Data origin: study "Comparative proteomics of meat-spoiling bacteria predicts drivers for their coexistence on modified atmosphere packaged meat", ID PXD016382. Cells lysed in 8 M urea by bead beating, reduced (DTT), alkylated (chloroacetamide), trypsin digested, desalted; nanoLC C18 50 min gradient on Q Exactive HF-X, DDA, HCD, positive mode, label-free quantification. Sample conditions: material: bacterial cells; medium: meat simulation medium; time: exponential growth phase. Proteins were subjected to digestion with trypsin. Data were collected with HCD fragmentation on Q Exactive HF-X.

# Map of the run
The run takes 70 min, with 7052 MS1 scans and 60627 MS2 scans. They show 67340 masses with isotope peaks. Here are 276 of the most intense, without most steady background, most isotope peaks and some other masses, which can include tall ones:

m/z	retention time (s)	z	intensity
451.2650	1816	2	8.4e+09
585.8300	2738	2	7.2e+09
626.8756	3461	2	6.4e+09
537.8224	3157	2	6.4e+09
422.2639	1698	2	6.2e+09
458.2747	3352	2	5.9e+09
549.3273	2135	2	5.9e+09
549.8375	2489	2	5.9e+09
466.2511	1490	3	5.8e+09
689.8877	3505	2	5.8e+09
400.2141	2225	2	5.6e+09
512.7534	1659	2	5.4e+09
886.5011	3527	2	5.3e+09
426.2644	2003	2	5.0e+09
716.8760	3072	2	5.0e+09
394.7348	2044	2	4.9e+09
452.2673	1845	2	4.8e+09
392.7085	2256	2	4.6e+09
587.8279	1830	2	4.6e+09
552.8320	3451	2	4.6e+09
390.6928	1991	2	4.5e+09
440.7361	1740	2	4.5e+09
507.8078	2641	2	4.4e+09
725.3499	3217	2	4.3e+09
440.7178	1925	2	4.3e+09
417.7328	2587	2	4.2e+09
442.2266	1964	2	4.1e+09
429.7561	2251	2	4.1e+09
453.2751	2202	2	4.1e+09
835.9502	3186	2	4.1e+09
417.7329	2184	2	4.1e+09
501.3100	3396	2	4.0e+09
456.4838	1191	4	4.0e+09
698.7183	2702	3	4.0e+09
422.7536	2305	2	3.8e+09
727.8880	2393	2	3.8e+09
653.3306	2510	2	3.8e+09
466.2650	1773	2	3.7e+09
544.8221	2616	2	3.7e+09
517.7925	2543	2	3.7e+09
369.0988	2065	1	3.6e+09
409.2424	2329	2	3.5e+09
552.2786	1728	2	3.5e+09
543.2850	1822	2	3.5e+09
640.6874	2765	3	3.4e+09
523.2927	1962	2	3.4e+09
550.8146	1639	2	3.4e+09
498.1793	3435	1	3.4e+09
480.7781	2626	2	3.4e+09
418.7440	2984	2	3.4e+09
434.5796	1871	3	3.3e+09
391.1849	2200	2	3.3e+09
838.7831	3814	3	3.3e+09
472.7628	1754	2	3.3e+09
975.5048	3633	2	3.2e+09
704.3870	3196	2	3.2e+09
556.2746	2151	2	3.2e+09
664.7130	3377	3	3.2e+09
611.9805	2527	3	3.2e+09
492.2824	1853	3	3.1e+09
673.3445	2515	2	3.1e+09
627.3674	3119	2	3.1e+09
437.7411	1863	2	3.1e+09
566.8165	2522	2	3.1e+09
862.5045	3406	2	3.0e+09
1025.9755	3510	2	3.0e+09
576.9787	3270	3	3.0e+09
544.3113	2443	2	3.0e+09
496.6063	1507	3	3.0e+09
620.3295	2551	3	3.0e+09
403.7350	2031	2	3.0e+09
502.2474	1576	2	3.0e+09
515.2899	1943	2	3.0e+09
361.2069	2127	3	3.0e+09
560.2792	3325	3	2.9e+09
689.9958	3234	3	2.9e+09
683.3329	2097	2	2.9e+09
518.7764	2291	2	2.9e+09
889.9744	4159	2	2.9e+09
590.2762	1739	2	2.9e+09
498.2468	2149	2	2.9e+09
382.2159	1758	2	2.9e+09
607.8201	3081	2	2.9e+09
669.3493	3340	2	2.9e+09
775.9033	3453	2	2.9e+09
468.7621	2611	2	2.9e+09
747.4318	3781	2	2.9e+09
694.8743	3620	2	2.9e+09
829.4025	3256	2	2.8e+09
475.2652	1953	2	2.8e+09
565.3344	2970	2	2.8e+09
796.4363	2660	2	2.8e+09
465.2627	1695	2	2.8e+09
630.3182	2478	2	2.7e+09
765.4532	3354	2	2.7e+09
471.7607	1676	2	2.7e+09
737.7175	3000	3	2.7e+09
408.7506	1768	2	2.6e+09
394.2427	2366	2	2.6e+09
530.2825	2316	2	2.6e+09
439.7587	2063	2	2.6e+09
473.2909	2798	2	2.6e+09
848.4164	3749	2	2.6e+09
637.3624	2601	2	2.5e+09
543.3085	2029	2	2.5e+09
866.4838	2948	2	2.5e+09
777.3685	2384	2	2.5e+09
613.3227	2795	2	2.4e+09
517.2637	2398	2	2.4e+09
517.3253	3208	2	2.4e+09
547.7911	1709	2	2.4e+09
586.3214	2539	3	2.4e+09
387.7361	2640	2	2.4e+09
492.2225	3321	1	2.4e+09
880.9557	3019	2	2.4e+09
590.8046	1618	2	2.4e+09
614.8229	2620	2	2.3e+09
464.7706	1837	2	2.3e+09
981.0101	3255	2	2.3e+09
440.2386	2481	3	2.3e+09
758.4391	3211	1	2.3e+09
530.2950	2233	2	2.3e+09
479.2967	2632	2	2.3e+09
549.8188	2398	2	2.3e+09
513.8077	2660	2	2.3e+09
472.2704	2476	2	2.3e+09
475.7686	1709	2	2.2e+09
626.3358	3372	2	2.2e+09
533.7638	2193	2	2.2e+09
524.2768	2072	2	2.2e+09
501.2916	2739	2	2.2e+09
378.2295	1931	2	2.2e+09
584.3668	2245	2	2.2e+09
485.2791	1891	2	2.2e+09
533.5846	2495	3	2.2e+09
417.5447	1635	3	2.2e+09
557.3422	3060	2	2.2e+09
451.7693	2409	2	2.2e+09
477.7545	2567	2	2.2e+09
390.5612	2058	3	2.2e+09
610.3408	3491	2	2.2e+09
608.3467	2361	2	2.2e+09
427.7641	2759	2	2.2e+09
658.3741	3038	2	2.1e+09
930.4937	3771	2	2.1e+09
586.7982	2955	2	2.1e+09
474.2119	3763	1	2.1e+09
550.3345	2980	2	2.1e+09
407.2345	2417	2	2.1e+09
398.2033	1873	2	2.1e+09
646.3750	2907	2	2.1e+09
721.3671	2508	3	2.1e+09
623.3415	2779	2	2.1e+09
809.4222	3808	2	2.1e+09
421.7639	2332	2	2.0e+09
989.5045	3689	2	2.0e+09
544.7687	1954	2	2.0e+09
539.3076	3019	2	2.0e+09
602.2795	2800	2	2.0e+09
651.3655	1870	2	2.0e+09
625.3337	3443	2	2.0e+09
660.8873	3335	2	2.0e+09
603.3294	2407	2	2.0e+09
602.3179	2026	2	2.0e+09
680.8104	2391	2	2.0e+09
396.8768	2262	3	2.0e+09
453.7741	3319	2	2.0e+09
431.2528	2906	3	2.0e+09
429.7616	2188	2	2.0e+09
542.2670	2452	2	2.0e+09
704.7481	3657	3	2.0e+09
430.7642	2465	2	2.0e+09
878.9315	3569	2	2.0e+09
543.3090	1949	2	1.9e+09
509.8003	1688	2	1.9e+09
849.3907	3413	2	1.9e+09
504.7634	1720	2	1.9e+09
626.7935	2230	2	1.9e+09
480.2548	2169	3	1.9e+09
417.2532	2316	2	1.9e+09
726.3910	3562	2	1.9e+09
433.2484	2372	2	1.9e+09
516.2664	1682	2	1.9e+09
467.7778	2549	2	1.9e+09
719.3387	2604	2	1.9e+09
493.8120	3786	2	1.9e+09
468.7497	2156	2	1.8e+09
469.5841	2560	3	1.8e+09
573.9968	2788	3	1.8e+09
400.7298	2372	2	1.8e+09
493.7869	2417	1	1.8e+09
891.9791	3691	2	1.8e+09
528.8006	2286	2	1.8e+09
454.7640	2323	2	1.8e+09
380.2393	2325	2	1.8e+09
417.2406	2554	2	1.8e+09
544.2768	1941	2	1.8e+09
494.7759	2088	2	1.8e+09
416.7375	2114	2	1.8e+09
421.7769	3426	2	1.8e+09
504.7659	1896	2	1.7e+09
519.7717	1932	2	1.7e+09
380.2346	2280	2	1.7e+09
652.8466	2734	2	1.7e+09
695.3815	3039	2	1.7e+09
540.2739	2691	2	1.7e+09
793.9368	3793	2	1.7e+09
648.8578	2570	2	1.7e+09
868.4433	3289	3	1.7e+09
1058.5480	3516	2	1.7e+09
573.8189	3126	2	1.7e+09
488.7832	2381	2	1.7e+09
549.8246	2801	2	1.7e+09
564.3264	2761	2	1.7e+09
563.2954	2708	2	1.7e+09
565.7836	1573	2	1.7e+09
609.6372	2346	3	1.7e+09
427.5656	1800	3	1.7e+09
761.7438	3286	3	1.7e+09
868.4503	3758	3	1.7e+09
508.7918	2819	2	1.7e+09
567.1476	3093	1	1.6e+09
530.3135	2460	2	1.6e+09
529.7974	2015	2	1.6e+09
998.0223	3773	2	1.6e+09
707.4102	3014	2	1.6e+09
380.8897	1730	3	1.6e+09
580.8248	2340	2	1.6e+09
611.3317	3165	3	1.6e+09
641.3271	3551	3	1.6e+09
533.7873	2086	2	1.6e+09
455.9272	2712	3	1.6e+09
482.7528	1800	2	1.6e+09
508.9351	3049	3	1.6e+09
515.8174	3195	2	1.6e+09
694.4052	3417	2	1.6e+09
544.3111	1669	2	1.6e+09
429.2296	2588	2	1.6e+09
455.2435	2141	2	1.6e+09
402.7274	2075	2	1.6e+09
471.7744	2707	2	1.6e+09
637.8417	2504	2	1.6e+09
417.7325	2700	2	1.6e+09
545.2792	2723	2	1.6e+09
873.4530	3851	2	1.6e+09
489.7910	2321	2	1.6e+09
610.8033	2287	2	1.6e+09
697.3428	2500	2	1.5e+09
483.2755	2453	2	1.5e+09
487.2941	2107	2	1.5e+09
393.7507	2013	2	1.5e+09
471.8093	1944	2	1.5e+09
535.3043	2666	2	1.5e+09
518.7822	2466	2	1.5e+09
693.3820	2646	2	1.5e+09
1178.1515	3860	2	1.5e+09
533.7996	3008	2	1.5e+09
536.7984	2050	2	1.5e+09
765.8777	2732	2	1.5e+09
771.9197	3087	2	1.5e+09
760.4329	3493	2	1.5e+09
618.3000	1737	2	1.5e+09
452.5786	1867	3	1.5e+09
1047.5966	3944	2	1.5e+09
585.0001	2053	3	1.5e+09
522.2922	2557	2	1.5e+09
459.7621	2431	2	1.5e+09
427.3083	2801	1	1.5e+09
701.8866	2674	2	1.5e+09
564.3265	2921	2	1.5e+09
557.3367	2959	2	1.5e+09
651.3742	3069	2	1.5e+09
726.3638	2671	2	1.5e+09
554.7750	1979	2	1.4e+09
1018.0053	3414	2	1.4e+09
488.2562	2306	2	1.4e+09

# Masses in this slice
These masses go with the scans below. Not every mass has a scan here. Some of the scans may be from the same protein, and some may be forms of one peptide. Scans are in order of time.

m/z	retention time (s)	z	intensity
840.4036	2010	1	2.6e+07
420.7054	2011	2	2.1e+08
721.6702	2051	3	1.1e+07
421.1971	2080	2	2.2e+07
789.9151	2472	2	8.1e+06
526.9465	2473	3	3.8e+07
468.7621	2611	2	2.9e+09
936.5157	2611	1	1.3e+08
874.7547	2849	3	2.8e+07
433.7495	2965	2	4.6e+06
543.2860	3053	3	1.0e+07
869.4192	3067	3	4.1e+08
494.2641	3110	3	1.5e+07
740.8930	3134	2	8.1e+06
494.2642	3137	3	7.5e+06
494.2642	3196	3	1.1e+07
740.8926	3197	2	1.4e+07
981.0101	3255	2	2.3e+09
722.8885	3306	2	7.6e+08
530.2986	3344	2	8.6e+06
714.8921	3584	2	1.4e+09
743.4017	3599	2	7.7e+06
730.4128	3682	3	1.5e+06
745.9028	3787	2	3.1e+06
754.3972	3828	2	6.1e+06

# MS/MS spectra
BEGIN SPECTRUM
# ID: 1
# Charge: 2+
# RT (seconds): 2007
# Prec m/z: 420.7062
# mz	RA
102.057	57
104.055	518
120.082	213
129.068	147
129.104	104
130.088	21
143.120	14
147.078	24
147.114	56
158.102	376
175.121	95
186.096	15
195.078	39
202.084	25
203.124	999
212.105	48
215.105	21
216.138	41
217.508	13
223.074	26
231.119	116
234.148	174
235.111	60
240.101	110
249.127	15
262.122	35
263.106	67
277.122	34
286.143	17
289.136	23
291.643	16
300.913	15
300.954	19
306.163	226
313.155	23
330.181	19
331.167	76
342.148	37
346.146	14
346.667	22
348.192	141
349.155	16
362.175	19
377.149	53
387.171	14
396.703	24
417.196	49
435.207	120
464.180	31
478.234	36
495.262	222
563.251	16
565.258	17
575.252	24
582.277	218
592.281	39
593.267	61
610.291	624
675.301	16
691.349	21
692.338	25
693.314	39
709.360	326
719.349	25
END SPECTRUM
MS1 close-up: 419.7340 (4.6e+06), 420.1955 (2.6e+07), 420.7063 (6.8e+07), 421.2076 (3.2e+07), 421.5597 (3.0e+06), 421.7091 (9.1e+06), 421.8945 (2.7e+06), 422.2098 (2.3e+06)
Interpretation: MVDFNSK, 99%
Protein: Phosphoketolase family protein (KII88_08430, A0AB35G1H8)
Fragment ions: 104.055: immonium M | 120.082: immonium F | 129.104: y1-H2O | 130.088: y1-NH3 | 147.114: y1 | 202.084: int(NS) | 203.124: a2 | 215.105: int(VD) | 216.138: y2-H2O | 231.119: b2 | 234.148: y2 | 235.111: int(DF-CO) | 262.122: int(FN) | 263.106: int(DF) | 330.181: y3-H2O | 331.167: y3-NH3 | 346.146: b3 | 346.667: y6-NH3++ | 348.192: y3 | 349.155: int(FNS) | 362.175: int(VDF) | 377.149: int(DFN) | 464.180: int(DFNS) | 478.234: y4-NH3 | 495.262: y4 | 592.281: y5-H2O | 593.267: y5-NH3 | 610.291: y5 | 691.349: y6-H2O | 692.338: y6-NH3 | 709.360: y6

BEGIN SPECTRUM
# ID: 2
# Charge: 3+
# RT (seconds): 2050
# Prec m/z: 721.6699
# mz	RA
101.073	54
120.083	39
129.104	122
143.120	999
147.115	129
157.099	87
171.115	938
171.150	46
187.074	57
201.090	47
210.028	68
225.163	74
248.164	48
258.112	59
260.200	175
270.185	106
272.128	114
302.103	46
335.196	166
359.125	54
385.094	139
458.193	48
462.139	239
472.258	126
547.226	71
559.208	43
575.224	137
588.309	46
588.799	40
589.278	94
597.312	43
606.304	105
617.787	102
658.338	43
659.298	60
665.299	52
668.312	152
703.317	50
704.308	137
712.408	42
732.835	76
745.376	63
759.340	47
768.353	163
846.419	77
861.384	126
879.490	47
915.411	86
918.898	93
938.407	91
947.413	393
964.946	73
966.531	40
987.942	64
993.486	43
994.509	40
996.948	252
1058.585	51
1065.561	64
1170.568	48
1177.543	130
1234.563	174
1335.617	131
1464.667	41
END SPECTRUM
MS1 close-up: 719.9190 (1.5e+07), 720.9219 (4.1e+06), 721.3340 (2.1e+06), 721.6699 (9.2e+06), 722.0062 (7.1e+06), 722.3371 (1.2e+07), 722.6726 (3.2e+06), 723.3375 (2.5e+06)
Interpretation: AVVGDGEAETGPSM(ox)TSWHSTK, 98%
Protein: Phosphoketolase family protein (KII88_08430, A0AB35G1H8)
Fragment ions: 129.104: y1-H2O | 143.120: a2 | 147.115: y1 | 157.099: int(VG) | 171.115: b2 | 187.074: int(GE) | 201.090: int(EA) | 248.164: y2 | 258.112: int(GEA) | 270.185: b3 | 272.128: int(VGD) | 302.103: int(DGE) | 335.196: y3 | 359.125: int(GDGE) | 472.258: y4 | 589.278: y10++ | 617.787: y11++ | 658.338: y5 | 668.312: y12++ | 732.835: y13++ | 745.376: y6 | 759.340: y14-H2O++ | 768.353: y14++ | 846.419: y7 | 861.384: y16++ | 915.411: y18-CH4SO++ | 918.898: y17++ | 938.407: y18-H2O++ | 947.413: y18++ | 964.946: y19-CH4SO++ | 987.942: y19-H2O++ | 996.948: y19++ | 1170.568: y11-CH4SO | 1177.543: y10 | 1234.563: y11 | 1335.617: y12 | 1464.667: y13

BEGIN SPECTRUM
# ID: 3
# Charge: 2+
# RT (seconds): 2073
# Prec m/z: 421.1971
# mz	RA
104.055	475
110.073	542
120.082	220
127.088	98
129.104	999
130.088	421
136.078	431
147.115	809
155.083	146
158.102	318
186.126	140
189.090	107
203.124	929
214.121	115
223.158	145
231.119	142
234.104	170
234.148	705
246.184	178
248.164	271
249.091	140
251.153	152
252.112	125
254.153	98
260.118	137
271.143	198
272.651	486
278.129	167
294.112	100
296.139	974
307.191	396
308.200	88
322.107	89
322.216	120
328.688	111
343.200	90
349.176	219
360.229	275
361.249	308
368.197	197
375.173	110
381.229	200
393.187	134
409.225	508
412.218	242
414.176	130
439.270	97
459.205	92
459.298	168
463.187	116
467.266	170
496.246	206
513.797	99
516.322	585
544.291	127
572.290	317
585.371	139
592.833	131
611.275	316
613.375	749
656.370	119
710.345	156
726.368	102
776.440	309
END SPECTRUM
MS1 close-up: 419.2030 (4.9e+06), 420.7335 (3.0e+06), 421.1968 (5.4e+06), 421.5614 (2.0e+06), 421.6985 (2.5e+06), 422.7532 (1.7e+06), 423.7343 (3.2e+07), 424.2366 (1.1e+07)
Relative to scan 1, the neutral mass is about 0.98 Da heavier. The peaks in common include that scan's b2, y1 and y2. Moved by the same mass: that scan's y3 to 349.176, y4 to 496.246, y5 to 611.275, y6 to 710.345.
Interpretation: MVDFN(deam)SK, 99%
Protein: Phosphoketolase family protein (KII88_08430, A0AB35G1H8)
Fragment ions: 104.055: immonium M | 120.082: immonium F | 129.104: y1-H2O | 130.088: y1-NH3 | 147.115: y1 | 203.124: a2 | 231.119: b2 | 234.148: y2 | 349.176: y3 | 496.246: y4 | 611.275: y5 | 710.345: y6

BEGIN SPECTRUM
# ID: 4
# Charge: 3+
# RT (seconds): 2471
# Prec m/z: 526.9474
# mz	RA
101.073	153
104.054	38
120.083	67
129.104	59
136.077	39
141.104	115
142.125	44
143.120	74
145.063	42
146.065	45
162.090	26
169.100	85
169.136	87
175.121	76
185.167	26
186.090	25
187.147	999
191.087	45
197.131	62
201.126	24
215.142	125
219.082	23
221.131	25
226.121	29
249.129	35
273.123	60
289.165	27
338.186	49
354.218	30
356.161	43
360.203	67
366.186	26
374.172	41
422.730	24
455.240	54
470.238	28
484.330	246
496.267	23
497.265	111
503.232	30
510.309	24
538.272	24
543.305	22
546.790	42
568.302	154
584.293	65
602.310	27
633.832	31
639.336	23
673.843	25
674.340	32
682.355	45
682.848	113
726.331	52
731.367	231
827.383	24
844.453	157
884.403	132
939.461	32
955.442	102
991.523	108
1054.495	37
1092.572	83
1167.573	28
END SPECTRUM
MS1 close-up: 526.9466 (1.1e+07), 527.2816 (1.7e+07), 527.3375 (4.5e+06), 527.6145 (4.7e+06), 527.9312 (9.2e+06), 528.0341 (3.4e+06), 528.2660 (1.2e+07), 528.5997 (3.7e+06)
Interpretation: TISGQTFLYAHANR, 99%
Protein: Phosphoketolase family protein (KII88_08430, A0AB35G1H8)
Fragment ions: 101.073: immonium Q | 120.083: immonium F | 136.077: immonium Y | 145.063: int(SG) | 175.121: y1 | 186.090: int(GQ) | 187.147: a2 | 197.131: b2-H2O | 201.126: int(IS) | 215.142: b2 | 221.131: int(TF-CO) | 249.129: int(TF) | 273.123: int(SGQ) | 289.165: y2 | 360.203: y3 | 366.186: y6++ | 374.172: int(SGQT) | 422.730: y7++ | 496.267: y8++ | 497.265: y4 | 538.272: y9-NH3++ | 546.790: y9++ | 568.302: y5 | 602.310: y10-NH3++ | 639.336: y11++ | 673.843: y12-H2O++ | 674.340: y12-NH3++ | 682.848: y12++ | 731.367: y6 | 844.453: y7 | 991.523: y8 | 1092.572: y9

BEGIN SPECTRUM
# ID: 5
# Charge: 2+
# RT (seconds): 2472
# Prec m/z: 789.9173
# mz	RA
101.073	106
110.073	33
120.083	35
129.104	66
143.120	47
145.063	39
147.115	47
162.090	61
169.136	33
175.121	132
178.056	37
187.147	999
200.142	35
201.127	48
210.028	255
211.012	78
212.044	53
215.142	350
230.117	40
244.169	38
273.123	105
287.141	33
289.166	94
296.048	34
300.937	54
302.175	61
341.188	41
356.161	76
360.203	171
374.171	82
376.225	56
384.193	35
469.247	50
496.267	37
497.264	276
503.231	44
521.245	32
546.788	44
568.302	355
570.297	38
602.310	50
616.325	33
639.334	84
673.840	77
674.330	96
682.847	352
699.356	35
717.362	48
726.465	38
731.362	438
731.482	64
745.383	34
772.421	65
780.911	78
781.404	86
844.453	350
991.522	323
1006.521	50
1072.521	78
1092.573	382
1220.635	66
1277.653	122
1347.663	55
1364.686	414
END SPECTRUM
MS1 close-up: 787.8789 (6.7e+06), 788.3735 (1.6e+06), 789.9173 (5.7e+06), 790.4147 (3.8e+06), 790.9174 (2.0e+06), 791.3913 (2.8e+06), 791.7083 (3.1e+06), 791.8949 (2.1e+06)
The same neutral mass as scan 4, in a different charge state and at about the same time. Shared peaks include that scan's y6, y7, y8, y8++, y9, y9++, y11++ and y12++.
Interpretation: TISGQTFLYAHANR, 99%
Protein: Phosphoketolase family protein (KII88_08430, A0AB35G1H8)
Fragment ions: 101.073: immonium Q | 110.073: immonium H | 120.083: immonium F | 145.063: int(SG) | 175.121: y1 | 187.147: a2 | 201.127: int(IS) | 215.142: b2 | 230.117: int(QT) | 273.123: int(SGQ) | 287.141: int(GQT) | 289.166: y2 | 302.175: b3 | 341.188: b4-H2O | 360.203: y3 | 374.171: int(SGQT) | 469.247: b5-H2O | 496.267: y8++ | 497.264: y4 | 546.788: y9++ | 568.302: y5 | 570.297: b6-H2O | 602.310: y10-NH3++ | 639.334: y11++ | 673.840: y12-H2O++ | 674.330: y12-NH3++ | 682.847: y12++ | 717.362: b7-H2O | 731.362: y6 | 780.911: p-H2O++ | 781.404: p-NH3++ | 844.453: y7 | 991.522: y8 | 1092.573: y9 | 1220.635: y10 | 1277.653: y11 | 1347.663: y12-NH3 | 1364.686: y12

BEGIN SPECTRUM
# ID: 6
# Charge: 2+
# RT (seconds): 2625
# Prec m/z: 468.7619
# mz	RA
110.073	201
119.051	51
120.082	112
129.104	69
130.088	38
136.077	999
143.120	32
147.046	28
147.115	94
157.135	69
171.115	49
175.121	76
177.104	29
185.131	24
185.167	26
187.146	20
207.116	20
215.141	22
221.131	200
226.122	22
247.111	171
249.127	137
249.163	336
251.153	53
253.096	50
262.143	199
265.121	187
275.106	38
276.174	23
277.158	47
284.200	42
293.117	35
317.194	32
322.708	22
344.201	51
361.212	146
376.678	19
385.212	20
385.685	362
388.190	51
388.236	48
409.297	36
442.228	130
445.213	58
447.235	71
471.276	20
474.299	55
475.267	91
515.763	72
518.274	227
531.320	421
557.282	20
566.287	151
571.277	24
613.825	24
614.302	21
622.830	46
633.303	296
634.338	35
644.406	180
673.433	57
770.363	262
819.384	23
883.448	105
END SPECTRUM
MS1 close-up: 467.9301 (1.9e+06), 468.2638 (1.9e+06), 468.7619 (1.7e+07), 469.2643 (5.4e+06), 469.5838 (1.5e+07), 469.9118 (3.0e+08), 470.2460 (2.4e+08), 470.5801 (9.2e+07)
Interpretation: EYLGLVDK, 99%
Protein: Phosphoketolase family protein (KII88_08430, A0AB35G1H8)
Fragment ions: 129.104: y1-H2O | 130.088: y1-NH3 | 136.077: immonium Y | 147.115: y1 | 262.143: y2 | 265.121: a2 | 275.106: b2-H2O | 284.200: int(LGL) | 293.117: b2 | 322.708: y6++ | 361.212: y3 | 385.212: int(GLVD) | 388.190: b3-H2O | 445.213: b4-H2O | 474.299: y4 | 531.320: y5 | 644.406: y6
Probably co-isolated: GIHSFYNLSAAAR (3+), giving 171.115: b2 | 175.121: y1 | 317.194: y3 | 388.236: y4 | 475.267: y5 | 819.384: b7

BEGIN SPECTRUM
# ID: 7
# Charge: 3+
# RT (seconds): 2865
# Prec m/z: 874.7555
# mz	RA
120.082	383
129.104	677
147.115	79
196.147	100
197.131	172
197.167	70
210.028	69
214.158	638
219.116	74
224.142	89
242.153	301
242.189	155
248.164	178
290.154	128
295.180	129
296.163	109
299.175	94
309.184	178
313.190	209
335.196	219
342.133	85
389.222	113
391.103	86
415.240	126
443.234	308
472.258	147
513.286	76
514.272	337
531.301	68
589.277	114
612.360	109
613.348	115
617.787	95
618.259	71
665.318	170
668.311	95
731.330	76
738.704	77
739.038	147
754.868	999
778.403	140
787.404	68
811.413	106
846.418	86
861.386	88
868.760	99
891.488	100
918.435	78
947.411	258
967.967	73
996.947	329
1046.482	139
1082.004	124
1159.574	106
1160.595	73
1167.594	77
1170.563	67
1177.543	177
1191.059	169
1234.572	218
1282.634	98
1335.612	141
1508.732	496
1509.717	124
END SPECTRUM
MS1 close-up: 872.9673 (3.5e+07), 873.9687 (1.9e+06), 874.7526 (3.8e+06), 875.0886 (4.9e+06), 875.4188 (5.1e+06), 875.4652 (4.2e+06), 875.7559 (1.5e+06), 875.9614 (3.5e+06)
Against scan 2, this peptide measures about 459.26 Da heavier. The peaks in common include that scan's y10++, y11, y11++, y12, y12++, y16++, y18++ and y19++.
Interpretation: QIAFAVVGDGEAETGPSM(ox)TSWHSTK, 99%
Protein: Phosphoketolase family protein (KII88_08430, A0AB35G1H8)
Fragment ions: 120.082: immonium F | 129.104: y1-H2O | 147.115: y1 | 214.158: a2 | 219.116: int(AF) | 224.142: b2-H2O | 242.153: b2 | 248.164: y2 | 290.154: int(AFA) | 295.180: b3-H2O | 296.163: b3-NH3 | 313.190: b3 | 335.196: y3 | 389.222: int(AFAV) | 443.234: b4-NH3 | 472.258: y4 | 513.286: b5-H2O | 514.272: b5-NH3 | 531.301: b5 | 589.277: y10++ | 612.360: b6-H2O | 617.787: y11++ | 668.311: y12++ | 846.418: y7 | 861.386: y16++ | 947.411: y18++ | 996.947: y19++ | 1046.482: y20++ | 1082.004: y21++ | 1170.563: y11-CH4SO | 1177.543: y10 | 1191.059: y23++ | 1234.572: y11 | 1335.612: y12
Probably co-isolated: KIPEDFEIITSNDTK (2+), giving 242.189: b2 | 665.318: y6 | 778.403: y7 | 891.488: y8 | 1282.634: y11 | 1508.732: y13

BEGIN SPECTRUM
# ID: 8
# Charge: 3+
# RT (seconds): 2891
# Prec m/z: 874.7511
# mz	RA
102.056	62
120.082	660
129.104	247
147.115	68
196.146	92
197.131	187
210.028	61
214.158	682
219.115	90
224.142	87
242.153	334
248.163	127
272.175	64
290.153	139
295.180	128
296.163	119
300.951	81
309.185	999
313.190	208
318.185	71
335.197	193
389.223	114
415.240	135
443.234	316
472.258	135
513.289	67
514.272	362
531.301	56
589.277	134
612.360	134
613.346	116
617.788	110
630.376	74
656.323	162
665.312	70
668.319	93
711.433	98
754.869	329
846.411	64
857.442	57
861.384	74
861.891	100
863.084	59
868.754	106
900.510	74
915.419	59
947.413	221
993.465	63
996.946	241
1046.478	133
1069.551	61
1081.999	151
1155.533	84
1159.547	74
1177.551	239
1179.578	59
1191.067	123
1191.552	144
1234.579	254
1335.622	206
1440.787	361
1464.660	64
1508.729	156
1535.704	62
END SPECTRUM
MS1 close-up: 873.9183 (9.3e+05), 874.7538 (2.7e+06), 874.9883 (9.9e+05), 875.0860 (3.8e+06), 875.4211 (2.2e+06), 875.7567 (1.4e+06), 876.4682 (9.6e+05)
The same precursor as scan 7 and at about the same time. Shared peaks include that scan's y12, y12++, y16++, y18++, y19++, y20++, y21++ and y23++.
Interpretation: QIAFAVVGDGEAETGPSM(ox)TSWHSTK, 99%
Protein: Phosphoketolase family protein (KII88_08430, A0AB35G1H8)
Fragment ions: 102.056: immonium E | 120.082: immonium F | 129.104: y1-H2O | 147.115: y1 | 214.158: a2 | 219.115: int(AF) | 224.142: b2-H2O | 242.153: b2 | 248.163: y2 | 290.153: int(AFA) | 295.180: b3-H2O | 296.163: b3-NH3 | 313.190: b3 | 318.185: int(FAV) | 335.197: y3 | 389.223: int(AFAV) | 443.234: b4-NH3 | 472.258: y4 | 513.289: b5-H2O | 514.272: b5-NH3 | 531.301: b5 | 589.277: y10++ | 612.360: b6-H2O | 613.346: b6-NH3 | 617.788: y11++ | 630.376: b6 | 668.319: y12++ | 711.433: b7-H2O | 846.411: y7 | 861.384: y16++ | 861.891: y16++ 13C | 868.754: p-H2O+++ | 947.413: y18++ | 993.465: y8 | 996.946: y19++ | 1046.478: y20++ | 1069.551: b11-H2O | 1081.999: y21++ | 1155.533: y22++ | 1159.547: y10-H2O | 1177.551: y10 | 1191.067: y23++ | 1234.579: y11 | 1335.622: y12 | 1464.660: y13 | 1535.704: y14

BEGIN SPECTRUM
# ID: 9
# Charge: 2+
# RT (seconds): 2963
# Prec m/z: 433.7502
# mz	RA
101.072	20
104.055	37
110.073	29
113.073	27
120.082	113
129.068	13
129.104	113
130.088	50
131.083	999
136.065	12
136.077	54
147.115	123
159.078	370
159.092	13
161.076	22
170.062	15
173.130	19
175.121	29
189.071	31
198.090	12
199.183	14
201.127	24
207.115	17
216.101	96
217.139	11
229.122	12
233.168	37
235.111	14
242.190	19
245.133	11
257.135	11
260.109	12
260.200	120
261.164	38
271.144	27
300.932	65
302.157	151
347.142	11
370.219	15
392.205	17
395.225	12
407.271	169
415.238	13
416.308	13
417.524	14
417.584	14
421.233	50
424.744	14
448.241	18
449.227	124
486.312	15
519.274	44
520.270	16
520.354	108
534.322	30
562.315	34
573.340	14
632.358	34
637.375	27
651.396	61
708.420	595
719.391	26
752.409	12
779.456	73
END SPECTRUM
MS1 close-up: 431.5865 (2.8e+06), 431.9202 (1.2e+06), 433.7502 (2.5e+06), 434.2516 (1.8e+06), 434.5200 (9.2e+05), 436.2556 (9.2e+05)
Interpretation: SAGMIFLK, 99%
Protein: Phosphoketolase family protein (KII88_08430, A0AB35G1H8)
Fragment ions: 101.072: int(AG-CO) | 104.055: immonium M | 120.082: immonium F | 129.068: int(AG) | 129.104: y1-H2O | 130.088: y1-NH3 | 131.083: a2 | 147.115: y1 | 159.078: b2 | 161.076: int(GM-CO) | 189.071: int(GM) | 198.090: b3-H2O | 216.101: b3 | 217.139: int(MI-CO) | 233.168: int(IF-CO) | 242.190: y2-H2O | 245.133: int(MI) | 260.109: int(AGM) | 260.200: y2 | 261.164: int(IF) | 302.157: int(GMI) | 347.142: b4 | 392.205: int(MIF) | 407.271: y3 | 424.744: p-H2O++ | 449.227: int(GMIF) | 520.354: y4 | 651.396: y5 | 708.420: y6 | 779.456: y7

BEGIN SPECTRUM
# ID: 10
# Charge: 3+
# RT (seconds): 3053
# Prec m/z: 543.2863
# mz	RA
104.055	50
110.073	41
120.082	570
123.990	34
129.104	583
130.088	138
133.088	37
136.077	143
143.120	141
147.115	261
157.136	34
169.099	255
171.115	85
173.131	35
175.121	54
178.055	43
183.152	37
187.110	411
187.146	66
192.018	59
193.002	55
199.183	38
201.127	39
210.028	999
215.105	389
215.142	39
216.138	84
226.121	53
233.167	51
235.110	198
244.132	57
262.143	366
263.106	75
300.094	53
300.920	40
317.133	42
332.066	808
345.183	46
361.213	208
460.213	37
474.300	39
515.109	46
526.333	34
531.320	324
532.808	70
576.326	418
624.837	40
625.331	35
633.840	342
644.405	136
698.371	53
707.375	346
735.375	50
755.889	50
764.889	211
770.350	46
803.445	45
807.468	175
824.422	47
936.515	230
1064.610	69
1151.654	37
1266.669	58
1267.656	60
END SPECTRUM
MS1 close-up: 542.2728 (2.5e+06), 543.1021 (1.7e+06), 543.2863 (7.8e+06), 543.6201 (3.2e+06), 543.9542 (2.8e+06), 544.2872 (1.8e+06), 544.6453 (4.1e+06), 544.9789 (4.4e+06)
Against scan 6, this peptide measures about 691.33 Da heavier. The peaks in common include scan 6's y1, y2, y3, y4, y5 and y6.
Interpretation: VDFN(deam)SKEYLGLVDK, 99%
Protein: Phosphoketolase family protein (KII88_08430, A0AB35G1H8)
Fragment ions: 120.082: immonium F | 129.104: y1-H2O | 130.088: y1-NH3 | 136.077: immonium Y | 143.120: int(LG-CO) | 147.115: y1 | 171.115: int(LG) | 187.110: a2 | 215.105: b2 | 216.138: int(SK) | 235.110: int(DF-CO) | 244.132: y2-H2O | 262.143: y2 | 263.106: int(DF) | 345.183: int(SKE) | 361.213: y3 | 474.300: y4 | 531.320: y5 | 532.808: y9++ | 576.326: y10++ | 624.837: y11-H2O++ | 625.331: y11-NH3++ | 633.840: y11++ | 644.405: y6 | 698.371: y12-H2O++ | 707.375: y12++ | 755.889: y13-H2O++ | 764.889: y13++ | 807.468: y7 | 936.515: y8 | 1064.610: y9 | 1151.654: y10 | 1266.669: y11

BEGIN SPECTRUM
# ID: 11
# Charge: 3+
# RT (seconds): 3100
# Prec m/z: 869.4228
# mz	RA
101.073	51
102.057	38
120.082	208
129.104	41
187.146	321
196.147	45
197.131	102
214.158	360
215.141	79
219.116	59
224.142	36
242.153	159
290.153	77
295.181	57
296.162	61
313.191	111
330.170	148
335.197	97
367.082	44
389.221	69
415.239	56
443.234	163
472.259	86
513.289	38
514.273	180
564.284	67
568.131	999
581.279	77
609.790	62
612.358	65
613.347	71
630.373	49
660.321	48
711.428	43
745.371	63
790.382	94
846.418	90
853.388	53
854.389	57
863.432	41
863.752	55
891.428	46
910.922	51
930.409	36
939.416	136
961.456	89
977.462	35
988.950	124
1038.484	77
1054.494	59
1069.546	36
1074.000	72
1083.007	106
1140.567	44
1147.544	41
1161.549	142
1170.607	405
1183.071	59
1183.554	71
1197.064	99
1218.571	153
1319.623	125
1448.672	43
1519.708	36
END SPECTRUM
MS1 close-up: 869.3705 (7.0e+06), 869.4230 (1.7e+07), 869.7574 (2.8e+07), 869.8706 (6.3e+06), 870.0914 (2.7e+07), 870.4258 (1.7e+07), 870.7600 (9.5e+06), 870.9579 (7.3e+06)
Relative to scan 8, the neutral mass is about 15.98 Da lighter. Recurring here: scan 8's b2, b3, b6, y3, y4 and y7. Moved by the same mass, divided by the ion's charge: scan 8's y8 to 977.462, y10 to 1161.549, y10++ to 581.279, y11 to 1218.571, y11++ to 609.790.
Interpretation: QIAFAVVGDGEAETGPSMTSWHSTK, 99%
Protein: Phosphoketolase family protein (KII88_08430, A0AB35G1H8)
Fragment ions: 101.073: a1 | 102.057: immonium E | 120.082: immonium F | 129.104: y1-H2O | 214.158: a2 | 219.116: int(AF) | 224.142: b2-H2O | 242.153: b2 | 290.153: int(AFA) | 295.181: b3-H2O | 296.162: b3-NH3 | 313.191: b3 | 335.197: y3 | 389.221: int(AFAV) | 443.234: b4-NH3 | 472.259: y4 | 513.289: b5-H2O | 514.273: b5-NH3 | 581.279: y10++ | 609.790: y11++ | 612.358: b6-H2O | 613.347: b6-NH3 | 630.373: b6 | 660.321: y12++ | 711.428: b7-H2O | 745.371: y6 | 846.418: y7 | 853.388: y16++ | 863.752: p-NH3+++ | 930.409: y18-H2O++ | 939.416: y18++ | 977.462: y8 | 988.950: y19++ | 1038.484: y20++ | 1069.546: b11-H2O | 1074.000: y21++ | 1147.544: y22++ | 1161.549: y10 | 1183.071: y23++ | 1218.571: y11 | 1319.623: y12 | 1448.672: y13 | 1519.708: y14

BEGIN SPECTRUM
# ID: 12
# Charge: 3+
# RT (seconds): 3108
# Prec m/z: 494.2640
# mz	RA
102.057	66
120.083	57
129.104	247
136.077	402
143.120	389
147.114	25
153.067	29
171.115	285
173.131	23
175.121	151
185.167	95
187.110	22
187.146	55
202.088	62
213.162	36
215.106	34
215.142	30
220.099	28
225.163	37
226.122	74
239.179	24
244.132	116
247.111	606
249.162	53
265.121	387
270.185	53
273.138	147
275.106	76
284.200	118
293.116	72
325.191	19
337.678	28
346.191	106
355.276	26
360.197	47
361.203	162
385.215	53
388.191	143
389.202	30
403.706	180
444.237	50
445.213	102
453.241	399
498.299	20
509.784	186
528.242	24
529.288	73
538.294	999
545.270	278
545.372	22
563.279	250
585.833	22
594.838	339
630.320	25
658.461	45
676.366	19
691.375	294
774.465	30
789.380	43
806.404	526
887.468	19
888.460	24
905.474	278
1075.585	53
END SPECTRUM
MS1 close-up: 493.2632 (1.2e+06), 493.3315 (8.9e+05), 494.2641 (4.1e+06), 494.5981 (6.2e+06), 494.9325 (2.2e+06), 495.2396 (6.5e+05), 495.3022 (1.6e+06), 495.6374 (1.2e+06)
Compared with scan 6, this peptide measures about 544.26 Da heavier. Recurring here: that scan's b2. Moved by the same mass, divided by the ion's charge: that scan's y1 to 691.375 (y4 here), y2 to 806.404 (y5 here), y3 to 905.474 (y6 here), y5 to 1075.585 (y8 here), y6++ to 594.838 (y9++ here).
Interpretation: EYLGLVDKW(ox)WR, 90%
Protein: Phosphoketolase family protein (KII88_08430, A0AB35G1H8)
Fragment ions: 102.057: a1 | 136.077: immonium Y | 143.120: int(LG-CO) | 171.115: int(LG) | 175.121: y1 | 185.167: int(LV-CO) | 187.110: int(VD-CO) | 213.162: int(LV) | 215.106: int(VD) | 244.132: int(DK) | 265.121: a2 | 270.185: int(GLV) | 275.106: b2-H2O | 284.200: int(LGL) | 293.116: b2 | 337.678: y4-NH3++ | 346.191: y4++ | 361.203: y2 | 385.215: int(GLVD) | 388.191: b3-H2O | 403.706: y5++ | 444.237: y6-H2O++ | 445.213: b4-H2O | 453.241: y6++ | 509.784: y7++ | 529.288: y8-H2O++ | 538.294: y8++ | 545.270: y3-H2O | 563.279: y3 | 585.833: y9-H2O++ | 594.838: y9++ | 676.366: y10++ | 691.375: y4 | 789.380: y5-NH3 | 806.404: y5 | 887.468: y6-H2O | 905.474: y6 | 1075.585: y8

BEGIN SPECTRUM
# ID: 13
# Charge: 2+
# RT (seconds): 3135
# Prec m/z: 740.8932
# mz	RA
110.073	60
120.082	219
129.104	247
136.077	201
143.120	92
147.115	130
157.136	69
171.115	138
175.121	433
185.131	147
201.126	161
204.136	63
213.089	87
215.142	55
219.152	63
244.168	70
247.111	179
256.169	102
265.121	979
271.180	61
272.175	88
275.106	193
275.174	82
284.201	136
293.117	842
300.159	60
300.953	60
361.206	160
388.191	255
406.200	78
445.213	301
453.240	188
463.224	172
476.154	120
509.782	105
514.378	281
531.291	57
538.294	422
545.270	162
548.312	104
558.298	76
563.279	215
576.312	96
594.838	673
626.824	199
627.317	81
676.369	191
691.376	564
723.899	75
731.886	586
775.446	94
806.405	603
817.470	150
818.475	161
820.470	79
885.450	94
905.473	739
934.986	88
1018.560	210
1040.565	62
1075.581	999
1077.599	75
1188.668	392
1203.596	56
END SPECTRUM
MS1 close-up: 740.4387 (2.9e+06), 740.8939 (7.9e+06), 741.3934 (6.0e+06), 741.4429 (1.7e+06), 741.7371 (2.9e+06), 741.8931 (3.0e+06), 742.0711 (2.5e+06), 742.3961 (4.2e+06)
Same neutral mass as scan 12, at another charge and at about the same time. The peaks in common include that scan's y5, y6, y6++, y7++, y8, y8++, y9++ and y10++.
Interpretation: EYLGLVDKW(ox)WR, 70%; else EYLGLVDKWW(ox)R, 5%
Protein: Phosphoketolase family protein (KII88_08430, A0AB35G1H8), if the peptide is right
Fragment ions (best match): 136.077: immonium Y | 143.120: int(LG-CO) | 171.115: int(LG) | 175.121: y1 | 265.121: a2 | 275.106: b2-H2O | 284.201: int(LGL) | 293.117: b2 | 361.206: y2 | 388.191: b3-H2O | 406.200: b3 | 445.213: b4-H2O | 453.240: y6++ | 463.224: b4 | 509.782: y7++ | 538.294: y8++ | 545.270: y3-H2O | 548.312: a5 | 558.298: b5-H2O | 563.279: y3 | 576.312: b5 | 594.838: y9++ | 676.369: y10++ | 691.376: y4 | 731.886: p-H2O++ | 806.405: y5 | 905.473: y6 | 1018.560: y7 | 1075.581: y8 | 1188.668: y9

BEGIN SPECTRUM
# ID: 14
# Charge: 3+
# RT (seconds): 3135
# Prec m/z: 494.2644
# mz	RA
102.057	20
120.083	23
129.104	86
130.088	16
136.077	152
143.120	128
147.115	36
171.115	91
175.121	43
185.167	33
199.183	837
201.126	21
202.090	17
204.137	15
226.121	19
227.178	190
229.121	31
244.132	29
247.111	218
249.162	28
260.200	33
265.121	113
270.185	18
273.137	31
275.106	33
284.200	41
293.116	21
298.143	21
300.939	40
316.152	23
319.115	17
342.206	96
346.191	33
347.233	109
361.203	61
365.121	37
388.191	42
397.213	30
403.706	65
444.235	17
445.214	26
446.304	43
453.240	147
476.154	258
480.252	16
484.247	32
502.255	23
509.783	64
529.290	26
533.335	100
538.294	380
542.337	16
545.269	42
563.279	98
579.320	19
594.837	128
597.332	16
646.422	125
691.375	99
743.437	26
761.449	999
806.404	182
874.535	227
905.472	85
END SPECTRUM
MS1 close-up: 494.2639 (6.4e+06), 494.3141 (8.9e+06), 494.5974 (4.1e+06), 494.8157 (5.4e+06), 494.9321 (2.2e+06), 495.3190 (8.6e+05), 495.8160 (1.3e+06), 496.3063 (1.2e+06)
Same precursor as scan 12 and at about the same time. Shared peaks include scan 12's y4++, y5, y5++, y6, y6++, y7++, y8++ and y9++.
Interpretation: EYLGLVDKW(ox)WR, 85%
Protein: Phosphoketolase family protein (KII88_08430, A0AB35G1H8)
Fragment ions: 102.057: a1 | 136.077: immonium Y | 175.121: y1 | 265.121: a2 | 270.185: int(GLV) | 275.106: b2-H2O | 284.200: int(LGL) | 293.116: b2 | 346.191: y4++ | 361.203: y2 | 388.191: b3-H2O | 403.706: y5++ | 444.235: y6-H2O++ | 445.214: b4-H2O | 453.240: y6++ | 509.783: y7++ | 529.290: y8-H2O++ | 538.294: y8++ | 545.269: y3-H2O | 563.279: y3 | 594.837: y9++ | 691.375: y4 | 806.404: y5 | 905.472: y6

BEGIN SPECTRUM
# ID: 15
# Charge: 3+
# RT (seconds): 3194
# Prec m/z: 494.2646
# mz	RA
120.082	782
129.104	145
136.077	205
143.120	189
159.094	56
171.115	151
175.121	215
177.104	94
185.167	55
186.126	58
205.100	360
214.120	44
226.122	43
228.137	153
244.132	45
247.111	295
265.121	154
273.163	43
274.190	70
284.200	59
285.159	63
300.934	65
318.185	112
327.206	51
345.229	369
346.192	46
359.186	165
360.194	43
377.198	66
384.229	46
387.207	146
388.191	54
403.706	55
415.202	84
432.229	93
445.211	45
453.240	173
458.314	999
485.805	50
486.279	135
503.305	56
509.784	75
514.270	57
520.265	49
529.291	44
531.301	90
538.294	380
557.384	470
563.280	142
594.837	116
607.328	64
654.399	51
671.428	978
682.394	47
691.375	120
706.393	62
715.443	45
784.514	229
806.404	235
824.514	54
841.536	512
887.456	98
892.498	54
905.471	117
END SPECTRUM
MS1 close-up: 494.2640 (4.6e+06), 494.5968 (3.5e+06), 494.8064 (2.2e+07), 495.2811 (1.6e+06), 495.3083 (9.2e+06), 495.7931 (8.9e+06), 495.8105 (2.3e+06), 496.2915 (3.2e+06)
Same precursor as scan 14. A modification may sit on another residue here, which would move the fragments between the two sites. Recurring here: that scan's y4++, y5, y5++, y6, y6++, y7++, y8++ and y9++.
Interpretation: EYLGLVDKWW(ox)R, 85%
Protein: Phosphoketolase family protein (KII88_08430, A0AB35G1H8)
Fragment ions: 136.077: immonium Y | 159.094: immonium W | 175.121: y1 | 265.121: a2 | 284.200: int(LGL) | 346.192: y4++ | 359.186: y2-H2O | 377.198: y2 | 388.191: b3-H2O | 403.706: y5++ | 445.211: b4-H2O | 453.240: y6++ | 509.784: y7++ | 529.291: y8-H2O++ | 538.294: y8++ | 563.280: y3 | 594.837: y9++ | 691.375: y4 | 806.404: y5 | 887.456: y6-H2O | 905.471: y6

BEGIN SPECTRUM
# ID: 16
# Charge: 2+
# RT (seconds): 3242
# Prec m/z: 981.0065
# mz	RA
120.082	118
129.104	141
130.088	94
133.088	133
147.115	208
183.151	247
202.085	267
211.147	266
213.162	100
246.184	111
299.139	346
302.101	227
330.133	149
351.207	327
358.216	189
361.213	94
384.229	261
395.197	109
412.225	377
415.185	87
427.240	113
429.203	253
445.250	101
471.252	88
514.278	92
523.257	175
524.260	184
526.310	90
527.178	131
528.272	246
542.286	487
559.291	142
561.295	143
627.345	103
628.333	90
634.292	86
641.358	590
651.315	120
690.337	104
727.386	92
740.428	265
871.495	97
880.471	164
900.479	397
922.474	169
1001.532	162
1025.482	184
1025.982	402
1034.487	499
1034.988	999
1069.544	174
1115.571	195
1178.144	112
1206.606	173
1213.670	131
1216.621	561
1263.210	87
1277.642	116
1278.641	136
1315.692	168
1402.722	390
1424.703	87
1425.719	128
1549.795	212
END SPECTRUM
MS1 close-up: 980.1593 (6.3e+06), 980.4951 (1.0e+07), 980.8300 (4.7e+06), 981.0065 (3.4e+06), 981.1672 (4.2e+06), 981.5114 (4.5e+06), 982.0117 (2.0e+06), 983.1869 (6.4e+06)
Interpretation: SNPLFSVTNTPIEAEDVK, 99%
Protein: Phosphoketolase family protein (KII88_08430, A0AB35G1H8)
Fragment ions: 120.082: immonium F | 129.104: y1-H2O | 130.088: y1-NH3 | 147.115: y1 | 202.085: b2 | 246.184: y2 | 299.139: b3 | 330.133: int(EAE) | 358.216: int(PLF) | 361.213: y3 | 384.229: a4 | 395.197: b4-NH3 | 412.225: b4 | 415.185: int(AEDV) | 445.250: int(PLFS) | 559.291: b5 | 561.295: y5 | 690.337: y6 | 727.386: b7-H2O | 880.471: y16++ | 900.479: y8 | 1001.532: y9 | 1115.571: y10 | 1216.621: y11 | 1315.692: y12 | 1402.722: y13 | 1549.795: y14

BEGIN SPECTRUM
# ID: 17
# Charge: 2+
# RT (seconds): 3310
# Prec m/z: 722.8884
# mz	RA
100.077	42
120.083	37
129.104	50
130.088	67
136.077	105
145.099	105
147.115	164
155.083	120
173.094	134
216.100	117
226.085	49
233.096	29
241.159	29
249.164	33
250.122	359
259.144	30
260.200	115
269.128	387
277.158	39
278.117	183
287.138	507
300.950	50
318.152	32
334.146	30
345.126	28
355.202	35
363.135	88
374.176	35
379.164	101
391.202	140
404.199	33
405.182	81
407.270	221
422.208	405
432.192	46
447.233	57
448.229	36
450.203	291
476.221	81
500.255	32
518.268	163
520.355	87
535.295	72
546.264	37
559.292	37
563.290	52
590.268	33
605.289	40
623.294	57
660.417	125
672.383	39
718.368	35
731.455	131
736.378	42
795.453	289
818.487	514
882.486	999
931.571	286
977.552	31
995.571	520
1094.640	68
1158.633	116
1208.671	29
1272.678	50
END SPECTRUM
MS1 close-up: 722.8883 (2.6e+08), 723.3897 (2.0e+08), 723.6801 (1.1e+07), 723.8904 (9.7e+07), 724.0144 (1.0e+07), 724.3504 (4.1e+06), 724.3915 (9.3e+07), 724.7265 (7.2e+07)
Against scan 9, this peptide measures about 578.28 Da heavier. Shared peaks include that scan's y1, y2, y3 and y4.
Interpretation: ATNYLSAGM(ox)IFLK, 99%
Protein: Phosphoketolase family protein (KII88_08430, A0AB35G1H8)
Fragment ions: 120.083: immonium F | 129.104: y1-H2O | 130.088: y1-NH3 | 136.077: immonium Y | 145.099: a2 | 147.115: y1 | 155.083: b2-H2O | 173.094: b2 | 216.100: int(TN) | 249.164: int(YL-CO) | 250.122: int(NY-CO) | 259.144: a3 | 260.200: y2 | 269.128: b3-H2O | 277.158: int(YL) | 278.117: int(NY) | 287.138: b3 | 318.152: int(GM(ox)I) | 363.135: int(SAGM(ox)) | 379.164: int(TNY) | 391.202: int(NYL) | 407.270: y3 | 422.208: a4 | 432.192: b4-H2O | 450.203: b4 | 520.355: y4 | 535.295: a5 | 546.264: b5-NH3 | 563.290: b5 | 660.417: y6-CH4SO | 731.455: y7-CH4SO | 795.453: y7 | 818.487: y8-CH4SO | 882.486: y8 | 931.571: y9-CH4SO | 977.552: y9-H2O | 995.571: y9 | 1094.640: y10-CH4SO | 1158.633: y10 | 1272.678: y11

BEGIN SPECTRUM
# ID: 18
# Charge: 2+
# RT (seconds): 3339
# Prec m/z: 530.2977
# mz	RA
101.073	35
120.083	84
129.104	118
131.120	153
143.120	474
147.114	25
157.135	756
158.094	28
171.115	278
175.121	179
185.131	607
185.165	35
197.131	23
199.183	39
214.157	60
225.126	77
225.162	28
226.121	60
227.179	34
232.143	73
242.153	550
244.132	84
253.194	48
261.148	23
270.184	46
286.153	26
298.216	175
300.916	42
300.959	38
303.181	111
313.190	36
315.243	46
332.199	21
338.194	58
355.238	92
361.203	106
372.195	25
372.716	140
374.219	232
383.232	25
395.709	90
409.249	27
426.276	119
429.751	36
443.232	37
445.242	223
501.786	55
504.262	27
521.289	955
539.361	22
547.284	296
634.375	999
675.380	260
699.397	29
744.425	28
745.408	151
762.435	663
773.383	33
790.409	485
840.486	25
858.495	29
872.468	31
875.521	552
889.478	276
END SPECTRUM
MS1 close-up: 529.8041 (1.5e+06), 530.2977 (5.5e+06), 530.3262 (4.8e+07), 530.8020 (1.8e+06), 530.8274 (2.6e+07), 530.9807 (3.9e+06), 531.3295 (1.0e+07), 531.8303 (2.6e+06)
Interpretation: GLVDKWWR, 99%
Protein: Phosphoketolase family protein (KII88_08430, A0AB35G1H8)
Fragment ions: 143.120: a2 | 158.094: y1-NH3 | 171.115: b2 | 175.121: y1 | 270.184: b3 | 338.194: y4++ | 361.203: y2 | 395.709: y5++ | 445.242: y6++ | 501.786: y7++ | 521.289: p-H2O++ | 547.284: y3 | 675.380: y4 | 699.397: b6 | 773.383: y5-NH3 | 790.409: y5 | 889.478: y6

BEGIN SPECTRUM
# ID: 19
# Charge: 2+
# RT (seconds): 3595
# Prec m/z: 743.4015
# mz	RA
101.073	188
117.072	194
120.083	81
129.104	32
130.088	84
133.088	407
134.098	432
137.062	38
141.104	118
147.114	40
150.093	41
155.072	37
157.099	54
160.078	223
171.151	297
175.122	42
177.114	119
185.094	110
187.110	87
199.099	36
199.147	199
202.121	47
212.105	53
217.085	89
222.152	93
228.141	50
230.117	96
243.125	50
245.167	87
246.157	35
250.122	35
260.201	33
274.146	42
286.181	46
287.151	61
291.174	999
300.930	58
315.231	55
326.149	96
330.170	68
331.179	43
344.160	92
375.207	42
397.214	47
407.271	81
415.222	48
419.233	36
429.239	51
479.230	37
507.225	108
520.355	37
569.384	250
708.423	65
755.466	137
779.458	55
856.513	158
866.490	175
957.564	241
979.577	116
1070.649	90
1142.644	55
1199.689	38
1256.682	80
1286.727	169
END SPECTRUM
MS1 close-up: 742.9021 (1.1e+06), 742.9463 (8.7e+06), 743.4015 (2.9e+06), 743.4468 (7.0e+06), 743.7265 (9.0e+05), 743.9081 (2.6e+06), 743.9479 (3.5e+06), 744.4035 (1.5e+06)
Against scan 17, the neutral mass is about 41.03 Da heavier. Recurring here: that scan's y1, y2, y3 and y4.
Interpretation: (cam)-ATNYLSAGMIFLK, 70%
Protein: Phosphoketolase family protein (KII88_08430, A0AB35G1H8), if the peptide is right
Fragment ions: 101.073: a1 | 120.083: immonium F | 129.104: y1-H2O | 130.088: y1-NH3 | 147.114: y1 | 202.121: a2 | 212.105: b2-H2O | 230.117: b2 | 260.201: y2 | 326.149: b3-H2O | 344.160: b3 | 407.271: y3 | 479.230: a4 | 507.225: b4 | 520.355: y4 | 708.423: y6 | 779.458: y7 | 866.490: y8 | 979.577: y9 | 1142.644: y10 | 1256.682: y11

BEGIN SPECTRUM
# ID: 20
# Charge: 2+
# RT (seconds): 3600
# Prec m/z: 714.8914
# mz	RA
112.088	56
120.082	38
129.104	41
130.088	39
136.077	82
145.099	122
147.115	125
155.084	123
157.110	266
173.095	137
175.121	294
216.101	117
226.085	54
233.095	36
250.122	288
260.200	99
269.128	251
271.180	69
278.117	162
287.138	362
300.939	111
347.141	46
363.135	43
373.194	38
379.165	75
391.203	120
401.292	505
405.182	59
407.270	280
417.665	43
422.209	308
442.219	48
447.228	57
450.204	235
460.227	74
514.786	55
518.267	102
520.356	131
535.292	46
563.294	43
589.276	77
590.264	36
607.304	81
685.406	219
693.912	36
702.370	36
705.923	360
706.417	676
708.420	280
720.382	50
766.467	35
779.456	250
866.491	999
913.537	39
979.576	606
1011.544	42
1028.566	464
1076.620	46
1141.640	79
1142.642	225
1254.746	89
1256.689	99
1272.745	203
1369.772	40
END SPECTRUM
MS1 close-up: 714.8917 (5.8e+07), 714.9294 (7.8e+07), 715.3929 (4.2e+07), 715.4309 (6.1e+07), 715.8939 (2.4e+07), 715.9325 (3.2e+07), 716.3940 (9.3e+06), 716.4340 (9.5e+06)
Against scan 17, the neutral mass is about 15.99 Da lighter. The peaks in common include that scan's b2, b3, b4, b5, y1, y2, y3 and y4. Shifted by that mass: that scan's y7 to 779.456, y8 to 866.491, y9 to 979.576, y10 to 1142.642, y11 to 1256.689.
Interpretation: ATNYLSAGMIFLK, 99%
Protein: Phosphoketolase family protein (KII88_08430, A0AB35G1H8)
Fragment ions: 120.082: immonium F | 129.104: y1-H2O | 130.088: y1-NH3 | 136.077: immonium Y | 145.099: a2 | 147.115: y1 | 155.084: b2-H2O | 173.095: b2 | 216.101: int(TN) | 250.122: int(NY-CO) | 260.200: y2 | 269.128: b3-H2O | 278.117: int(NY) | 287.138: b3 | 347.141: int(SAGM) | 373.194: int(AGMI) | 379.165: int(TNY) | 391.203: int(NYL) | 407.270: y3 | 422.209: a4 | 450.204: b4 | 520.356: y4 | 535.292: a5 | 563.294: b5 | 708.420: y6 | 779.456: y7 | 866.491: y8 | 979.576: y9 | 1142.642: y10 | 1256.689: y11

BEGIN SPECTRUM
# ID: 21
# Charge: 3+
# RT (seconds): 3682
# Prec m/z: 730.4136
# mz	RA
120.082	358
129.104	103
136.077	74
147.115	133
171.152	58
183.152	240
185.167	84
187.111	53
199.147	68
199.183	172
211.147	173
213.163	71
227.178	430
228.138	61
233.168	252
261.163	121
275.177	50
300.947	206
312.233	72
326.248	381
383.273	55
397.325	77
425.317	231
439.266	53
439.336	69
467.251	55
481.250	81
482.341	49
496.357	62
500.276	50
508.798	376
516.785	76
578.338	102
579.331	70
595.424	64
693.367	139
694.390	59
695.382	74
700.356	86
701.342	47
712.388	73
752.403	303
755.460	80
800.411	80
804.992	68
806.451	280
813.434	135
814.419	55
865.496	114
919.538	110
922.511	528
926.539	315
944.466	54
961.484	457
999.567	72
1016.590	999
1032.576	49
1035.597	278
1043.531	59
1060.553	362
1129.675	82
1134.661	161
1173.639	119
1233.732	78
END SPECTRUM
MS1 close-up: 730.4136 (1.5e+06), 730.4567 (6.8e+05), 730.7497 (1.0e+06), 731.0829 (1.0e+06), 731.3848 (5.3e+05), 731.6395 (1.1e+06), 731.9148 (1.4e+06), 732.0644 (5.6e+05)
Interpretation: FLSAK(cam)NDGAVLPILDLNGFK, 25%; else FLSAKND(cam)GAVLPILDLNGFK, 10%
Protein: Phosphoketolase family protein (KII88_08430, A0AB35G1H8), if the peptide is right
Fragment ions (best match): 120.082: immonium F | 129.104: y1-H2O | 147.115: y1 | 183.152: int(LP-CO) | 185.167: int(VL-CO) | 199.183: int(IL-CO) | 211.147: int(LP) | 213.163: int(VL) | 227.178: int(IL) | 228.138: int(LN) | 233.168: a2 | 261.163: b2 | 481.250: b9++ | 508.798: y9++ | 578.338: y5 | 693.367: y6 | 806.451: y7 | 919.538: y8 | 944.466: b9-NH3 | 961.484: b9 | 999.567: y9-NH3 | 1016.590: y9 | 1043.531: b10-NH3 | 1060.553: b10 | 1129.675: y10 | 1173.639: b11

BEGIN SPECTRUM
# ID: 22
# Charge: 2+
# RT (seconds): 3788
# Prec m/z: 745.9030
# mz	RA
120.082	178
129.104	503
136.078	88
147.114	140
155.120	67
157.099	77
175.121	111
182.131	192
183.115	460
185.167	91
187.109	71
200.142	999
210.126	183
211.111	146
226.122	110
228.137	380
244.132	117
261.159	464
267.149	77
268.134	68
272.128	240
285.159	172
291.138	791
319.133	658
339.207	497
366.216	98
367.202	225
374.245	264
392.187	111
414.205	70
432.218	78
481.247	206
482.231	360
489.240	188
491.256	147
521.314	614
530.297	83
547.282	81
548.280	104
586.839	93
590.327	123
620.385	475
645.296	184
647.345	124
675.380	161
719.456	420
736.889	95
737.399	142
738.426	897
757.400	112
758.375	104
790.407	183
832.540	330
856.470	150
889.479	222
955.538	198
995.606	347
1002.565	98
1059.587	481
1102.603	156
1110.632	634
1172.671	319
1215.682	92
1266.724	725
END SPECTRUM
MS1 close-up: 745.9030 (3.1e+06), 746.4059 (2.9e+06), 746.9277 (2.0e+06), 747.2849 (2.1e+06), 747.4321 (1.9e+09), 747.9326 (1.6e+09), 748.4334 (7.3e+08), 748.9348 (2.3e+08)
Against scan 18, this peptide measures about 431.21 Da heavier. The peaks in common include that scan's y1, y3, y4, y5 and y6.
Interpretation: (+26)-EYLGLVDKWWR, 70%
Protein: Phosphoketolase family protein (KII88_08430, A0AB35G1H8), if the peptide is right
Fragment ions: 136.078: immonium Y | 175.121: y1 | 291.138: a2 | 319.133: b2 | 414.205: b3-H2O | 432.218: b3 | 489.240: b4 | 530.297: y8++ | 547.282: y3 | 586.839: y9++ | 675.380: y4 | 790.407: y5 | 889.479: y6 | 1002.565: y7 | 1059.587: y8 | 1172.671: y9

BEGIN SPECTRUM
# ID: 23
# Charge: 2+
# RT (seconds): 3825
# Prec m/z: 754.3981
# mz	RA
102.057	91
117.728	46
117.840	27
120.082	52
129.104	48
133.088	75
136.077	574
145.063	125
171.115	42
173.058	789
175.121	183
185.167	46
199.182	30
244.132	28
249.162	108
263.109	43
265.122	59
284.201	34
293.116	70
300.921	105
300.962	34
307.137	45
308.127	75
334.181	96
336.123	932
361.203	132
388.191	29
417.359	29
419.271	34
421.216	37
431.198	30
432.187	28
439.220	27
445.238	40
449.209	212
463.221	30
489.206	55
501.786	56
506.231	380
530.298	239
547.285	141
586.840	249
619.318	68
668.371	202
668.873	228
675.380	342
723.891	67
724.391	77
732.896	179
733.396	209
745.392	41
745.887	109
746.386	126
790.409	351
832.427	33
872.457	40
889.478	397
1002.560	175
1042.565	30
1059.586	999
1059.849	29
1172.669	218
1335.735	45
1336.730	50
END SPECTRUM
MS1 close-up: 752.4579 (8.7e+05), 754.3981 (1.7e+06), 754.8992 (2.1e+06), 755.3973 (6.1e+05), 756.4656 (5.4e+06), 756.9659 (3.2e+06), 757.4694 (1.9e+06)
Relative to scan 18, this peptide measures about 448.20 Da heavier. The peaks in common include that scan's y1, y2, y3, y4, y5, y6, y6++ and y7++. Moved by the same mass: scan 18's b2 to 619.318 (b5 here).
Interpretation: (carb)-EYLGLVDKWWR, 90%
Protein: Phosphoketolase family protein (KII88_08430, A0AB35G1H8)
Fragment ions: 102.057: immonium E | 136.077: immonium Y | 145.063: a1 | 171.115: int(LG) | 173.058: b1 | 175.121: y1 | 244.132: int(DK) | 284.201: int(LGL) | 308.127: a2 | 334.181: int(YLG) | 336.123: b2 | 361.203: y2 | 421.216: a3 | 431.198: b3-H2O | 445.238: y6++ | 449.209: b3 | 501.786: y7++ | 506.231: b4 | 530.298: y8++ | 547.285: y3 | 586.840: y9++ | 619.318: b5 | 668.371: y10++ | 668.873: y10++ 13C | 675.380: y4 | 745.392: p-H2O++ | 745.887: p-NH3++ | 746.386: p-NH3++ 13C | 790.409: y5 | 872.457: y6-NH3 | 889.478: y6 | 1002.560: y7 | 1042.565: y8-NH3 | 1059.586: y8 | 1172.669: y9 | 1335.735: y10 | 1336.730: y10 13C

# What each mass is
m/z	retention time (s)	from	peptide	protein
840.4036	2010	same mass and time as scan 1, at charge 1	MVDFNSK	Phosphoketolase family protein (A0AB35G1H8)
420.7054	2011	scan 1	MVDFNSK	Phosphoketolase family protein (A0AB35G1H8)
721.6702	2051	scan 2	AVVGDGEAETGPSM(ox)TSWHSTK	Phosphoketolase family protein (A0AB35G1H8)
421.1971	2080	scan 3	MVDFN(deam)SK	Phosphoketolase family protein (A0AB35G1H8)
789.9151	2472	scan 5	TISGQTFLYAHANR	Phosphoketolase family protein (A0AB35G1H8)
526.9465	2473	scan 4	TISGQTFLYAHANR	Phosphoketolase family protein (A0AB35G1H8)
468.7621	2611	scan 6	EYLGLVDK	Phosphoketolase family protein (A0AB35G1H8)
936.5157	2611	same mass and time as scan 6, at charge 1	EYLGLVDK	Phosphoketolase family protein (A0AB35G1H8)
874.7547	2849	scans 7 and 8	QIAFAVVGDGEAETGPSM(ox)TSWHSTK	Phosphoketolase family protein (A0AB35G1H8)
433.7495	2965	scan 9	SAGMIFLK	Phosphoketolase family protein (A0AB35G1H8)
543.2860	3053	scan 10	VDFN(deam)SKEYLGLVDK	Phosphoketolase family protein (A0AB35G1H8)
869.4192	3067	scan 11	QIAFAVVGDGEAETGPSMTSWHSTK	Phosphoketolase family protein (A0AB35G1H8)
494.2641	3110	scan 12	EYLGLVDKW(ox)WR	Phosphoketolase family protein (A0AB35G1H8)
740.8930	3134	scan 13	EYLGLVDKW(ox)WR (uncertain)	Phosphoketolase family protein (A0AB35G1H8), if the peptide is right
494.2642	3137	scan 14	EYLGLVDKW(ox)WR	Phosphoketolase family protein (A0AB35G1H8)
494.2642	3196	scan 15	EYLGLVDKWW(ox)R	Phosphoketolase family protein (A0AB35G1H8)
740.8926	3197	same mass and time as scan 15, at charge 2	EYLGLVDKWW(ox)R	Phosphoketolase family protein (A0AB35G1H8)
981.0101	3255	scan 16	SNPLFSVTNTPIEAEDVK	Phosphoketolase family protein (A0AB35G1H8)
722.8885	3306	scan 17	ATNYLSAGM(ox)IFLK	Phosphoketolase family protein (A0AB35G1H8)
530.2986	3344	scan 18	GLVDKWWR	Phosphoketolase family protein (A0AB35G1H8)
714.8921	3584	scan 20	ATNYLSAGMIFLK	Phosphoketolase family protein (A0AB35G1H8)
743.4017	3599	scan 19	(cam)-ATNYLSAGMIFLK (uncertain)	Phosphoketolase family protein (A0AB35G1H8), if the peptide is right
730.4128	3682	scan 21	FLSAK(cam)NDGAVLPILDLNGFK (only a guess)	Phosphoketolase family protein (A0AB35G1H8), if the peptide is right
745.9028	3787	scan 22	(+26)-EYLGLVDKWWR (uncertain)	Phosphoketolase family protein (A0AB35G1H8), if the peptide is right
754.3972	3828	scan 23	(carb)-EYLGLVDKWWR	Phosphoketolase family protein (A0AB35G1H8)

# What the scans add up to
- Scans 1, 2, 3, 4, 5, 6, 7, 8, 9, 10, 11, 12, 14, 15, 16, 17, 18, 20 and 23: 11 peptides of Phosphoketolase family protein (KII88_08430, A0AB35G1H8). These scans cover residues 1-49, 58-71 and 165-189 of its 817 residues. Scans 13, 19, 21 and 22 may belong here too.